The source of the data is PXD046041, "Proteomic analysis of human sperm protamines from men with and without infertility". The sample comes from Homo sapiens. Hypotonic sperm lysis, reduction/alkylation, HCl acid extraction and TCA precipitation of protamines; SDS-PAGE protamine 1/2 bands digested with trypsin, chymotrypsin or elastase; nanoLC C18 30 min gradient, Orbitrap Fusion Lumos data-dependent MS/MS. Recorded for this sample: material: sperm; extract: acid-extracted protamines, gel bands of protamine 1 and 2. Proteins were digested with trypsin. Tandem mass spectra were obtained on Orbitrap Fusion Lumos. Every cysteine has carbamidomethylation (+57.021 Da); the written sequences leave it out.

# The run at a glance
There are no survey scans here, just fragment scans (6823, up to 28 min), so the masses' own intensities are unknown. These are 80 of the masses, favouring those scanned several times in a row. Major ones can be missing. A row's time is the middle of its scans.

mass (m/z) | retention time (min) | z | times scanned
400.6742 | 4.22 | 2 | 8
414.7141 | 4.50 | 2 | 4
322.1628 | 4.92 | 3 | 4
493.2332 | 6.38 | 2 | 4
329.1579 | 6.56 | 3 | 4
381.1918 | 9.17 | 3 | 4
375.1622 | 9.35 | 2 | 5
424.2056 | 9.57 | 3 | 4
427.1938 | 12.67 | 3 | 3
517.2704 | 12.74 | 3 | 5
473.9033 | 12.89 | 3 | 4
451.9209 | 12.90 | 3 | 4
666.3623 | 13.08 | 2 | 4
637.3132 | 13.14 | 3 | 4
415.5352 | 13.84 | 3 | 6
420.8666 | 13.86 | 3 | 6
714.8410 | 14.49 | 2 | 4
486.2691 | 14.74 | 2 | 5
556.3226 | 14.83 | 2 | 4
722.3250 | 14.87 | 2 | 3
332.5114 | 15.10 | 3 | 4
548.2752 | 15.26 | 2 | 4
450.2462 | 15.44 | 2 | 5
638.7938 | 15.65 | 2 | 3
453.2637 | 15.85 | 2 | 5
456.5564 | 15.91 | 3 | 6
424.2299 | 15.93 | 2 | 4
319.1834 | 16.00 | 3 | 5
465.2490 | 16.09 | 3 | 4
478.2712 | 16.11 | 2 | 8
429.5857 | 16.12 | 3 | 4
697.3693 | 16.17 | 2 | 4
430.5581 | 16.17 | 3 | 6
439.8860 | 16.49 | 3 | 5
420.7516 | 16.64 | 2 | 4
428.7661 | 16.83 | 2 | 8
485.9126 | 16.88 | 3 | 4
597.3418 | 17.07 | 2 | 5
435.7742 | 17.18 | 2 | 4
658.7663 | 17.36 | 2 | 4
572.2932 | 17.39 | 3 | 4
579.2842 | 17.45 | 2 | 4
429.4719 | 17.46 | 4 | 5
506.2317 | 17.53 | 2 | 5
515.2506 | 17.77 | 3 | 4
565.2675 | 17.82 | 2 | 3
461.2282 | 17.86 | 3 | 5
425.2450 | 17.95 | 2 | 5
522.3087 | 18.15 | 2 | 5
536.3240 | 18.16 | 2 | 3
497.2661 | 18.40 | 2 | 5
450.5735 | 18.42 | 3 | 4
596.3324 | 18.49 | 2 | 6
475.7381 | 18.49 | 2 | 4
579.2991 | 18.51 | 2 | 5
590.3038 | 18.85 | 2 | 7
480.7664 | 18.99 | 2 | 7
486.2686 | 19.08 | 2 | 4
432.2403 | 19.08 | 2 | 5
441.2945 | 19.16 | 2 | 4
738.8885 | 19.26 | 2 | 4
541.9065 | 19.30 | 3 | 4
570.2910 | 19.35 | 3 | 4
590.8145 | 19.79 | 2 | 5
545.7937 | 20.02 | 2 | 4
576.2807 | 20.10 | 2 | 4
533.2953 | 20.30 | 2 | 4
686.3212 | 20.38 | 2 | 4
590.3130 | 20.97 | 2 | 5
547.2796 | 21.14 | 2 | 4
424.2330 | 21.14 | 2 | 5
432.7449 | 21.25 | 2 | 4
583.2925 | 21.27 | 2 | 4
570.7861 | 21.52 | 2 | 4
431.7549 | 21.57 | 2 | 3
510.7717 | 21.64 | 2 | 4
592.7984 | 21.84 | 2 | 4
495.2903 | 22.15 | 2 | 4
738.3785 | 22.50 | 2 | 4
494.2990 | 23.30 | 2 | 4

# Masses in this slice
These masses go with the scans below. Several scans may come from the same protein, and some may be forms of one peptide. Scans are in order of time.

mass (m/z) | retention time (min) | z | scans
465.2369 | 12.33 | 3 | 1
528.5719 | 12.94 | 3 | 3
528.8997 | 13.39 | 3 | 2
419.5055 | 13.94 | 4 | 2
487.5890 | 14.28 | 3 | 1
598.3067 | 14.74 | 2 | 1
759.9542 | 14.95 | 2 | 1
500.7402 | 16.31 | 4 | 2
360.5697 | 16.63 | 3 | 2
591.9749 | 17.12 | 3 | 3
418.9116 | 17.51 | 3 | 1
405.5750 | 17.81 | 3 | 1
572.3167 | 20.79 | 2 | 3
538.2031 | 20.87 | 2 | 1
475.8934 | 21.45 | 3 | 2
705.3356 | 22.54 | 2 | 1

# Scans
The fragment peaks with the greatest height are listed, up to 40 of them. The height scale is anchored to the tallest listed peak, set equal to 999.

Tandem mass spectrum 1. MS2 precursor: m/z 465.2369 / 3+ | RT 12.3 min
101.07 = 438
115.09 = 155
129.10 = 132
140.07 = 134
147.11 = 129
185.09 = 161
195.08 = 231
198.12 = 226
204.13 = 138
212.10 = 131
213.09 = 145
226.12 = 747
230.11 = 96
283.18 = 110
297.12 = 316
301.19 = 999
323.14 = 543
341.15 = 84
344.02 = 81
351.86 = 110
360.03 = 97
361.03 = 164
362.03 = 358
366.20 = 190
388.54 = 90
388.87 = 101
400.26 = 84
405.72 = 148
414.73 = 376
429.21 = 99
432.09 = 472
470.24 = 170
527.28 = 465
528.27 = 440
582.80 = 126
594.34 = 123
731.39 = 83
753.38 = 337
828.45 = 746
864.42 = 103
Assignment: [-17.0265]-QTQPQPHGHVPGK (near certain, 99%)
From: IQ domain-containing protein N (IQCN, Q9H0B3)
Assignments: 301.19 -> y3 | 226.12 -> int QP | 828.45 -> y8 | 323.14 -> b3-H2O | 527.28 -> y10²⁺ | 528.27 -> int PHGHV | 101.07 -> Q immonium | 414.73 -> y8²⁺ | 195.08 -> b2-H2O | 198.12 -> int QP-CO | 366.20 -> y7²⁺ | 470.24 -> y9-NH3²⁺ | 185.09 -> a2 | 213.09 -> b2 | 204.13 -> y2 | 129.10 -> y1-H2O | 212.10 -> int TQ-H2O | 147.11 -> y1 | 582.80 -> y11-NH3²⁺ | 594.34 -> y6 | 351.86 -> y10³⁺ | 283.18 -> y3-H2O | 429.21 -> b8²⁺ | 230.11 -> int TQ | 400.26 -> y4 | 341.15 -> b3 | 731.39 -> y7

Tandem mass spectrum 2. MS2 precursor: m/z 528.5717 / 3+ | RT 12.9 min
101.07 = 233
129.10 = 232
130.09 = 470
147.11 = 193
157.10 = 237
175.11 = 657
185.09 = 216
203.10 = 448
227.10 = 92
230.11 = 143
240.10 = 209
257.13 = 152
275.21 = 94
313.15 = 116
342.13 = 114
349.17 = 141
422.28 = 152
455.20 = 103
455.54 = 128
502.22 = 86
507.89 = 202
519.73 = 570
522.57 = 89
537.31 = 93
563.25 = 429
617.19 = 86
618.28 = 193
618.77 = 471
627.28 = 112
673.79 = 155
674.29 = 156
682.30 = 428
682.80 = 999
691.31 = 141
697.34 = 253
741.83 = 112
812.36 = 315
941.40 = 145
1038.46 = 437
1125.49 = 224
Assignment: TTQQSPEDCDFKK (near certain, 99%)
From: Cathelicidin antimicrobial peptide (CAMP, P49913)
Assignments: 682.80 -> y11-NH3²⁺ | 175.11 -> a2 | 519.73 -> y8²⁺ | 618.77 -> y10-NH3²⁺ | 130.09 -> y1-NH3 | 203.10 -> b2 | 1038.46 -> y8 | 563.25 -> y9²⁺ | 682.30 -> y11-H2O²⁺ | 812.36 -> y6 | 697.34 -> y5 | 101.07 -> Q immonium | 129.10 -> y1-H2O | 1125.49 -> y9 | 185.09 -> b2-H2O | 618.28 -> y10-H2O²⁺ | 147.11 -> y1 | 257.13 -> int QQ | 422.28 -> y3 | 941.40 -> y7 | 230.11 -> int TQ | 349.17 -> y5²⁺ | 691.31 -> y11²⁺ | 313.15 -> b3-H2O | 342.13 -> int PED | 627.28 -> y10²⁺ | 741.83 -> y12²⁺ | 275.21 -> y2 | 537.31 -> y4 | 227.10 -> int PE | 522.57 -> prec-H2O³⁺ | 617.19 -> int PEDCD

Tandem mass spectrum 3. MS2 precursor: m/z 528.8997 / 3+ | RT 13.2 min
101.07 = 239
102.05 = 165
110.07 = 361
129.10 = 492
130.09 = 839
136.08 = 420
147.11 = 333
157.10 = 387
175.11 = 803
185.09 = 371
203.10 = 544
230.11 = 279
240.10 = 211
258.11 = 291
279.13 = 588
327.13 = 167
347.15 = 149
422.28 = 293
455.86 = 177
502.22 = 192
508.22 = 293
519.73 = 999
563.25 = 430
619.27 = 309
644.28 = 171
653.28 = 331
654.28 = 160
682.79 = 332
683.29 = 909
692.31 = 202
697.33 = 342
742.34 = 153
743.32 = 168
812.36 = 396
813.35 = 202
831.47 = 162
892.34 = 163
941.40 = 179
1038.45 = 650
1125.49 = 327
Against scan 2, the neutral mass is about 0.98 Da heavier. Shared peaks include that scan's y3, y5, y6, y7, y8, y8²⁺, y9 and y9²⁺.
Assignment: TTQ[+0.9840]QSPEDCDFKK (toss-up, 60%); else TTQQ[+0.9840]SPEDCDFKK (toss-up, 40%)
The fragments leave the site open.
From: Cathelicidin antimicrobial peptide (CAMP, P49913)
Assignments, taking the likeliest candidate: 519.73 -> y8²⁺ | 683.29 -> y11-NH3²⁺ | 130.09 -> y1-NH3 | 175.11 -> a2 | 1038.45 -> y8 | 203.10 -> b2 | 129.10 -> y1-H2O | 563.25 -> y9²⁺ | 812.36 -> y6 | 185.09 -> b2-H2O | 697.33 -> y5 | 147.11 -> y1 | 682.79 -> y11-H2O²⁺ | 1125.49 -> y9 | 422.28 -> y3 | 258.11 -> int Q[+0.9840]Q | 230.11 -> int Q[+0.9840]Q-CO | 101.07 -> Q immonium | 941.40 -> y7 | 102.05 -> E immonium

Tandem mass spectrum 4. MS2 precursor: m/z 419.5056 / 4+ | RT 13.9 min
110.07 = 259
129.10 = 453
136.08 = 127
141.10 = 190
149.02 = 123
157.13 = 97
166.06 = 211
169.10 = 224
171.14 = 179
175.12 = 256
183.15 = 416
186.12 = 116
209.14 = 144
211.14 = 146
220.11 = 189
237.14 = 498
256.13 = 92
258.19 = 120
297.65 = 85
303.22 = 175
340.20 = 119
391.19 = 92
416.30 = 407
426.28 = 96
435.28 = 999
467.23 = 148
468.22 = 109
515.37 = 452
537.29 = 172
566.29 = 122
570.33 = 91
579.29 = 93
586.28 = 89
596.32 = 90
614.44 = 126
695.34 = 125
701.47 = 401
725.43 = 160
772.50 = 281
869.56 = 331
Assignment: VHSSGKPIPASVVLKR (near certain, 99%)
From: A-kinase anchor protein 4 (AKAP4, Q5JQC9)
Assignments: 435.28 -> y8²⁺ | 237.14 -> b2 | 515.37 -> y4 | 183.15 -> int PI-CO | 416.30 -> y3 | 701.47 -> y6 | 869.56 -> y8 | 772.50 -> y7 | 110.07 -> H immonium | 175.12 -> y1 | 169.10 -> int PA | 141.10 -> int PA-CO | 303.22 -> y2 | 211.14 -> int PI | 209.14 -> a2 | 614.44 -> y5 | 258.19 -> y4²⁺ | 186.12 -> int GK | 468.22 -> b5 | 426.28 -> y8-H2O²⁺ | 579.29 -> b6-NH3 | 256.13 -> int PAS | 596.32 -> b6

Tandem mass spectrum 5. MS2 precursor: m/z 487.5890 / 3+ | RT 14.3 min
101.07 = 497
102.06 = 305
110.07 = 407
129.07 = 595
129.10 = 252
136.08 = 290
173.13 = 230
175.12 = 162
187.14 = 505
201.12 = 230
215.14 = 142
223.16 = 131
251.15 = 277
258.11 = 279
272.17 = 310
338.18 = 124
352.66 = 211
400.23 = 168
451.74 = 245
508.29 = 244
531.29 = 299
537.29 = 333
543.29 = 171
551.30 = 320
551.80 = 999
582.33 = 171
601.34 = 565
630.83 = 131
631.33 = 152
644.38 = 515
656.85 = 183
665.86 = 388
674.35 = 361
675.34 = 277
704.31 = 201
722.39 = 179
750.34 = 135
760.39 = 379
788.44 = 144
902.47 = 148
Assignment: LSHNDHILIENR (very likely, 90%)
From: Cancer/testis antigen 47A (CT47A1, Q5JQC4)
Assignments: 644.38 -> y5 | 110.07 -> H immonium | 674.35 -> y11²⁺ | 102.06 -> E immonium | 531.29 -> y4 | 201.12 -> b2 | 173.13 -> a2 | 352.66 -> b6²⁺ | 704.31 -> b6 | 175.12 -> y1 | 631.33 -> y10²⁺+i | 630.83 -> y10²⁺ | 338.18 -> b3

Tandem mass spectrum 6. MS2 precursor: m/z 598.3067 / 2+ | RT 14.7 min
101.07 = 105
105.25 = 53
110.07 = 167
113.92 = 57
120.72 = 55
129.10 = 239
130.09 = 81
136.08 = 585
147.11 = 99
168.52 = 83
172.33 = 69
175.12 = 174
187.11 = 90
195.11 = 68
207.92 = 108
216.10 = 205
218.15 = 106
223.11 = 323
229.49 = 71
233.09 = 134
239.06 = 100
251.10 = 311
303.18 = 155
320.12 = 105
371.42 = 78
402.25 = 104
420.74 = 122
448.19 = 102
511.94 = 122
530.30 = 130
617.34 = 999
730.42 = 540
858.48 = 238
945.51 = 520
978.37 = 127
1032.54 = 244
Assignment: YSSQLSQVQR (near certain, 99%)
From: Keratin, type I cuticular Ha3-I (KRT33A, O76009) (or a close relative), a common contaminant
Assignments: 617.34 -> y5 | 136.08 -> Y immonium | 730.42 -> y6 | 945.51 -> y8 | 223.11 -> a2 | 251.10 -> b2 | 1032.54 -> y9 | 858.48 -> y7 | 216.10 -> int SQ | 175.12 -> y1 | 303.18 -> y2 | 233.09 -> b2-H2O | 530.30 -> y4 | 420.74 -> y7-H2O²⁺ | 101.07 -> Q immonium | 320.12 -> b3-H2O | 402.25 -> y3 | 448.19 -> b4-H2O

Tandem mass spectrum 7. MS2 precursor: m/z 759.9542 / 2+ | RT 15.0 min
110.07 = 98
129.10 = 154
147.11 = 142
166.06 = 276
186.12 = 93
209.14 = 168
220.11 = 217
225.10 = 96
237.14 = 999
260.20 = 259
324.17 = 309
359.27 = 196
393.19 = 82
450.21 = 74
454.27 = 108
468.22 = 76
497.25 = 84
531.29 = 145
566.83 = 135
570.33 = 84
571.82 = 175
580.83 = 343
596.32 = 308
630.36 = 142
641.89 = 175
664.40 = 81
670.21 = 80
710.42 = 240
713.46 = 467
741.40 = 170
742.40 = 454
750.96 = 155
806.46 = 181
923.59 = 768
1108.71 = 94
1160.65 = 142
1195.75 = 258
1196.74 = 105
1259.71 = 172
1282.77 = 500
Against scan 4, this peptide measures about 156.10 Da lighter. Shared peaks include scan 4's b2, b5 and b6. Shifted by that mass: scan 4's y2 to 147.11 (y1 here), y3 to 260.20 (y2 here), y4 to 359.27 (y3 here), y8 to 713.46 (y7 here).
Assignment: VHSSGKPIPASVVLK (near certain, 99%)
From: A-kinase anchor protein 4 (AKAP4, Q5JQC9)
Assignments: 237.14 -> b2 | 923.59 -> y9 | 1282.77 -> y13 | 713.46 -> y7 | 580.83 -> b12²⁺ | 324.17 -> b3 | 596.32 -> b6 | 260.20 -> y2 | 1195.75 -> y12 | 710.42 -> y14²⁺ | 359.27 -> y3 | 806.46 -> b8 | 641.89 -> y13²⁺ | 571.82 -> b12-H2O²⁺ | 1259.71 -> b13 | 209.14 -> a2 | 750.96 -> prec-H2O²⁺ | 129.10 -> y1-H2O | 531.29 -> b11²⁺ | 630.36 -> b13²⁺ | 147.11 -> y1 | 1160.65 -> b12 | 454.27 -> int PASVV | 110.07 -> H immonium | 225.10 -> int HS | 1108.71 -> y11 | 186.12 -> int GK | 393.19 -> b4-H2O | 468.22 -> b5 | 450.21 -> b5-H2O

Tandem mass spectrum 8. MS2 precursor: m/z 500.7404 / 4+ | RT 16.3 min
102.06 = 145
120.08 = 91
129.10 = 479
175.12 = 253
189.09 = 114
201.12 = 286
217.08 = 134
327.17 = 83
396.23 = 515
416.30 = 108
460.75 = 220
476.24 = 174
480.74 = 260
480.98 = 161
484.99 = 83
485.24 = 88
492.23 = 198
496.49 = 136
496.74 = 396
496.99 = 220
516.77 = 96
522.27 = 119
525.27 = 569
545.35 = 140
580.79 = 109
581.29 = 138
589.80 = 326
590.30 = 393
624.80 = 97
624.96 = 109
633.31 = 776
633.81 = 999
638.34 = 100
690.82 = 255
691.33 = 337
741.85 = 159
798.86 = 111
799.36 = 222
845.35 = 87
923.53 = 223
Assignment: KM[+15.9949]KDTDSEEEIREAFR (near certain, 99%)
From: Calmodulin-1 (CALM1, P0DP23)
Assignments: 633.81 -> y10²⁺+i | 633.31 -> y10²⁺ | 525.27 -> y8²⁺ | 396.23 -> y6²⁺ | 590.30 -> y9²⁺+i | 691.33 -> y11²⁺+i | 589.80 -> y9²⁺ | 690.82 -> y11²⁺ | 175.12 -> y1 | 460.75 -> y7²⁺ | 102.06 -> E immonium | 581.29 -> y9-H2O²⁺+i | 522.27 -> y4 | 798.86 -> y13²⁺ | 580.79 -> y9-H2O²⁺ | 624.80 -> y10-NH3²⁺ | 120.08 -> F immonium

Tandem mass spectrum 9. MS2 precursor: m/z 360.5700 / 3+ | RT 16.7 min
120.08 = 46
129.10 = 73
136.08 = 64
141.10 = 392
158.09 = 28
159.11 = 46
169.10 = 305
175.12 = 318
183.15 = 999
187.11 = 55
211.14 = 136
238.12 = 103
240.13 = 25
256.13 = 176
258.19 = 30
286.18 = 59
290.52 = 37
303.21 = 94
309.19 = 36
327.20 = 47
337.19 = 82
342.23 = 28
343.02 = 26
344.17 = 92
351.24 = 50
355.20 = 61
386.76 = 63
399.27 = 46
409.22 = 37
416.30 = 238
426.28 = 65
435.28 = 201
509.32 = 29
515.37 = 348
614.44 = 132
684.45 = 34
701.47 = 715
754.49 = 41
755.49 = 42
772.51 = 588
Relative to scan 4, the neutral mass is about 595.31 Da lighter. Shared peaks include that scan's y2, y3, y4, y4²⁺, y5, y6, y7 and y8²⁺.
Assignment: PIPASVVLKR (very likely, 90%)
From: A-kinase anchor protein 4 (AKAP4, Q5JQC9)
Assignments: 183.15 -> a2 | 701.47 -> y6 | 772.51 -> y7 | 141.10 -> int PA-CO | 515.37 -> y4 | 175.12 -> y1 | 169.10 -> int PA | 416.30 -> y3 | 435.28 -> y8²⁺ | 256.13 -> int PAS | 211.14 -> b2 | 614.44 -> y5 | 238.12 -> int PAS-H2O | 303.21 -> y2 | 426.28 -> y8-H2O²⁺ | 386.76 -> y7²⁺ | 355.20 -> int PASV | 286.18 -> y2-NH3 | 187.11 -> int SV | 351.24 -> y6²⁺ | 399.27 -> y3-NH3 | 159.11 -> int SV-CO | 754.49 -> y7-H2O | 290.52 -> y8³⁺ | 684.45 -> y6-NH3 | 258.19 -> y4²⁺ | 342.23 -> y6-H2O²⁺ | 158.09 -> y1-NH3

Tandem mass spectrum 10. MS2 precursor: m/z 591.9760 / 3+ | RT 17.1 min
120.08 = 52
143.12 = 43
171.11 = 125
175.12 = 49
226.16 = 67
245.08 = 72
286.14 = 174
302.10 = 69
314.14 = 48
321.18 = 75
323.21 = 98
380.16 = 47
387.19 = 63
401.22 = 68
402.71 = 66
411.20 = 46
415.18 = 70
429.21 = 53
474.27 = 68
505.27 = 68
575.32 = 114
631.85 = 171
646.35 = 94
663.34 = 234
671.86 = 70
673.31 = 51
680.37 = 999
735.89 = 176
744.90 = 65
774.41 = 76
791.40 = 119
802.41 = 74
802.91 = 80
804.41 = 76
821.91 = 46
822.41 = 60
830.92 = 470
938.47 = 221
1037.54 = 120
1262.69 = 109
Assignment: IGDEPPKVFQASTQTR (near certain, 99%)
From: Myeloid leukemia factor 1 (MLF1, P58340)
Assignments: 680.37 -> y12²⁺ | 830.92 -> y15²⁺ | 663.34 -> y6 | 938.47 -> y8 | 735.89 -> y13-H2O²⁺ | 286.14 -> b3 | 631.85 -> y11²⁺ | 171.11 -> b2 | 1037.54 -> y9 | 791.40 -> y7 | 1262.69 -> y11 | 323.21 -> int PPK | 802.91 -> y14²⁺+i | 802.41 -> y14²⁺ | 245.08 -> int DE | 415.18 -> b4 | 671.86 -> y12-NH3²⁺ | 302.10 -> int GDE | 505.27 -> y4 | 226.16 -> int PK | 744.90 -> y13²⁺ | 822.41 -> y15-NH3²⁺ | 120.08 -> F immonium | 175.12 -> y1 | 821.91 -> y15-H2O²⁺ | 143.12 -> a2

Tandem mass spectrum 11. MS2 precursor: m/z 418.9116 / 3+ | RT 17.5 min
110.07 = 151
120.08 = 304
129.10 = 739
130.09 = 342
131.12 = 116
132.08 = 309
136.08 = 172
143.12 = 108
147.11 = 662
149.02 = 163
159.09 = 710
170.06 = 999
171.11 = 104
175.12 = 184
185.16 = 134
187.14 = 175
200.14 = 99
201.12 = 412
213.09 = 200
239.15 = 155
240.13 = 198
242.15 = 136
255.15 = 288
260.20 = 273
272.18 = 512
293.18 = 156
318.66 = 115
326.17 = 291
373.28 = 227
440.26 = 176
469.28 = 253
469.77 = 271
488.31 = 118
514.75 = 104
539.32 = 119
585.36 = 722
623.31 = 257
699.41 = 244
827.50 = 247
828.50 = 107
Assignment: WIQKNPDLLK (near certain, 99%)
From: Protein Flattop (CFAP126, Q5VTH2)
Assignments: 129.10 -> y1-H2O | 585.36 -> y5 | 159.09 -> W immonium | 147.11 -> y1 | 272.18 -> a2 | 130.09 -> y1-NH3 | 326.17 -> int PDL | 260.20 -> y2 | 469.77 -> y8-NH3²⁺ | 469.28 -> y8-H2O²⁺ | 827.50 -> y7 | 699.41 -> y6 | 373.28 -> y3 | 213.09 -> int PD | 187.14 -> y3²⁺ | 293.18 -> y5²⁺ | 242.15 -> int IQ | 488.31 -> y4

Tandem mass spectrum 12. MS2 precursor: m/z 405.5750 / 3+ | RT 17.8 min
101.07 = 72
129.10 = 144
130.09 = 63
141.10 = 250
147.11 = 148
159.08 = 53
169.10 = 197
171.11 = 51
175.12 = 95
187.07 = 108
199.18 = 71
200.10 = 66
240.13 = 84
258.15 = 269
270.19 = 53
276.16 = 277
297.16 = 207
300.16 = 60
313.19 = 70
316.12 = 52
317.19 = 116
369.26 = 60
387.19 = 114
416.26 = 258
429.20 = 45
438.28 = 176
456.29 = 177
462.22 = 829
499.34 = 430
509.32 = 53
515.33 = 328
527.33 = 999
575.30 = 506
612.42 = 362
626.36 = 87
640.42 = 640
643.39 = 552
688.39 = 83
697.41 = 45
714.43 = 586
Assignment: RLVSALIGEEK (near certain, 99%)
From: A-kinase anchor protein 4 (AKAP4, Q5JQC9)
Assignments: 527.33 -> b5 | 462.22 -> y4 | 640.42 -> b6 | 575.30 -> y5 | 499.34 -> a5 | 612.42 -> a6 | 276.16 -> y2 | 258.15 -> y2-H2O | 456.29 -> b4 | 438.28 -> b4-H2O | 147.11 -> y1 | 129.10 -> y1-H2O | 387.19 -> y3-H2O | 187.07 -> int GE | 688.39 -> y6 | 130.09 -> y1-NH3 | 300.16 -> int IGE | 369.26 -> b3 | 159.08 -> int SA | 509.32 -> b5-H2O | 270.19 -> b2 | 316.12 -> int GEE | 171.11 -> int IG | 429.20 -> int IGEE

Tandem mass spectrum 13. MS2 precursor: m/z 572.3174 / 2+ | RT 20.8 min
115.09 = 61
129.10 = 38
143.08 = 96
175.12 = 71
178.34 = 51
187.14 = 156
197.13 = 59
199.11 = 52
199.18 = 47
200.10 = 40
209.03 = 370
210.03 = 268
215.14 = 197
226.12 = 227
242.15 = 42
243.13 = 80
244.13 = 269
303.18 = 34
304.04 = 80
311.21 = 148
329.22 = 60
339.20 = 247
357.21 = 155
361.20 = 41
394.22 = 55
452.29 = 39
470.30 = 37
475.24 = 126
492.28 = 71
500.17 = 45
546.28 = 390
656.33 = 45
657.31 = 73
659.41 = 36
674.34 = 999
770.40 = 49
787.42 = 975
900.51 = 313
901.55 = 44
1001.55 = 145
Assignment: AATLIQANWR (near certain, 99%)
From: IQ domain-containing protein N (IQCN, Q9H0B3)
Assignments: 674.34 -> y5 | 787.42 -> y6 | 546.28 -> y4 | 900.51 -> y7 | 244.13 -> b3 | 339.20 -> b4-H2O | 226.12 -> b3-H2O | 215.14 -> int TL | 187.14 -> int TL-CO | 357.21 -> b4 | 1001.55 -> y8 | 475.24 -> y3 | 143.08 -> b2 | 657.31 -> y5-NH3 | 175.12 -> y1 | 492.28 -> y8-H2O²⁺ | 115.09 -> a2 | 329.22 -> a4 | 197.13 -> int TL-H2O | 394.22 -> y6²⁺ | 770.40 -> y6-NH3 | 242.15 -> int IQ | 361.20 -> y2 | 200.10 -> int QA | 452.29 -> b5-H2O | 470.30 -> b5

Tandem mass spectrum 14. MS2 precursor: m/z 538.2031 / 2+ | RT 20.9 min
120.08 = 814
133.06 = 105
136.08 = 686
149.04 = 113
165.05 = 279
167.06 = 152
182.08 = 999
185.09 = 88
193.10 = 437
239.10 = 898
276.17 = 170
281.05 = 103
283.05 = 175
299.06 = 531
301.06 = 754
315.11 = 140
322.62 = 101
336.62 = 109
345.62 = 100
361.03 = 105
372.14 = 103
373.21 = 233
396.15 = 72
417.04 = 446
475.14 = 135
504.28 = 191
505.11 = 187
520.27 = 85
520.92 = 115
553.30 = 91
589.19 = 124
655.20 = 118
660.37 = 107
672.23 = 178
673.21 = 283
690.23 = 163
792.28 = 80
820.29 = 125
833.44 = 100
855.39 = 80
Assignment: CGPCNTFGY (very likely, 95%)
From: Keratin, type I cuticular Ha3-I (KRT33A, O76009) (or a close relative), a common contaminant
Assignments: 182.08 -> y1 | 239.10 -> y2 | 120.08 -> F immonium | 136.08 -> Y immonium | 673.21 -> b6-NH3 | 672.23 -> b6-H2O | 690.23 -> b6 | 315.11 -> b3 | 475.14 -> b4 | 589.19 -> b5 | 372.14 -> int PCN

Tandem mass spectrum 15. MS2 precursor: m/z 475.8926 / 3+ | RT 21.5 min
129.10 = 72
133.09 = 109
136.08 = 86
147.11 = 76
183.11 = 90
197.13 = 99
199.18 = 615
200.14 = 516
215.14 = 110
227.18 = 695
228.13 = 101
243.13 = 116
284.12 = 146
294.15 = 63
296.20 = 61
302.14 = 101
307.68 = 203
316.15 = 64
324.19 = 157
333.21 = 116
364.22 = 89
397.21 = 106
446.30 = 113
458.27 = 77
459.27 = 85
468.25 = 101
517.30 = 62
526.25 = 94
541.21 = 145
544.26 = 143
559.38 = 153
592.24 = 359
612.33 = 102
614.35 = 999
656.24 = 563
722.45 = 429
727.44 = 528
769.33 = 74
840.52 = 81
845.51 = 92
Assignment: EIVSDLIDSCM[+15.9949]K (near certain, 99%)
From: A-kinase anchor protein 4 (AKAP4, Q5JQC9)
Assignments: 656.24 -> y5 | 592.24 -> y5-CH4SO | 324.19 -> b3-H2O | 541.21 -> y4 | 544.26 -> b5 | 243.13 -> b2 | 215.14 -> a2 | 526.25 -> b5-H2O | 147.11 -> y1 | 769.33 -> y6 | 129.10 -> y1-H2O | 294.15 -> y2

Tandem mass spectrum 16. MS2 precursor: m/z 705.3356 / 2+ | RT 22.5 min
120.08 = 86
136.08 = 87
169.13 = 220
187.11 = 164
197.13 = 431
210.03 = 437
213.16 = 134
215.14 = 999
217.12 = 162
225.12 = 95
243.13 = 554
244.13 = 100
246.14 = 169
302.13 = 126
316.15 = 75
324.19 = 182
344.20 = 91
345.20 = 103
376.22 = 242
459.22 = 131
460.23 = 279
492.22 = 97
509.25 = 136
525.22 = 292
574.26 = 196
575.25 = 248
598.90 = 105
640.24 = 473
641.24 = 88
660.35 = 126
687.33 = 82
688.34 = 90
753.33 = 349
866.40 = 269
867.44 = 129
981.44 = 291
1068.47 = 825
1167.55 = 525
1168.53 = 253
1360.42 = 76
Relative to scan 15, this peptide measures about 16.00 Da lighter. Recurring here: that scan's b2. Moved by the same mass: scan 15's y4 to 525.22, y5 to 640.24, y6 to 753.33.
Assignment: EIVSDLIDSCMK (near certain, 99%)
From: A-kinase anchor protein 4 (AKAP4, Q5JQC9)
Assignments: 215.14 -> a2 | 1068.47 -> y9 | 243.13 -> b2 | 1167.55 -> y10 | 640.24 -> y5 | 753.33 -> y6 | 525.22 -> y4 | 981.44 -> y8 | 324.19 -> b3-H2O | 187.11 -> int VS | 213.16 -> int IV | 867.44 -> b8-H2O | 302.13 -> int VSD | 225.12 -> b2-H2O | 316.15 -> int SDL

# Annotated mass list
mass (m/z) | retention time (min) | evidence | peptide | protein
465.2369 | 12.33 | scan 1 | [-17.0265]-QTQPQPHGHVPGK | IQCN
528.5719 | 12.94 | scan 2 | TTQQSPEDCDFKK | CAMP
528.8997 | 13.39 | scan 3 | TTQ[+0.9840]QSPEDCDFKK (site uncertain) | CAMP
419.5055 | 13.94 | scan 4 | VHSSGKPIPASVVLKR | AKAP4
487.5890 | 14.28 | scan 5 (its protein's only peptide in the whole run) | LSHNDHILIENR | CT47A1 (rests on one peptide)
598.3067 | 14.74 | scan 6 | YSSQLSQVQR | KRT33A (or a close relative), a contaminant
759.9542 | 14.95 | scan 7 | VHSSGKPIPASVVLK | AKAP4
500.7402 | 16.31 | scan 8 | KM[+15.9949]KDTDSEEEIREAFR | CALM1
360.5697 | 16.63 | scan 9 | PIPASVVLKR | AKAP4
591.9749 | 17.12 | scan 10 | IGDEPPKVFQASTQTR | MLF1
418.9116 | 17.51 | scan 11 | WIQKNPDLLK | CFAP126
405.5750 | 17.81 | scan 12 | RLVSALIGEEK | AKAP4
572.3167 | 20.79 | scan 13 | AATLIQANWR | IQCN
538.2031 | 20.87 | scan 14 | CGPCNTFGY | KRT33A (or a close relative), a contaminant
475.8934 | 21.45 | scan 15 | EIVSDLIDSCM[+15.9949]K | AKAP4
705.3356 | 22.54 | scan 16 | EIVSDLIDSCMK | AKAP4

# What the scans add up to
- Scans 1 and 13: 2 peptides of IQ domain-containing protein N (IQCN, Q9H0B3). These scans cover residues 106-115 and 803-815 of its 1180 residues.
- Scans 4, 7, 9, 12, 15 and 16: 5 peptides of A-kinase anchor protein 4 (AKAP4, Q5JQC9). These scans cover residues 354-369, 377-388 and 429-439 of its 854 residues.
- Scans 6 and 14: 2 peptides of Keratin, type I cuticular Ha3-I (KRT33A, O76009), a common contaminant. These scans cover residues 307-316 and 396-404 of its 404 residues. 1 of the peptides could also come from a close relative.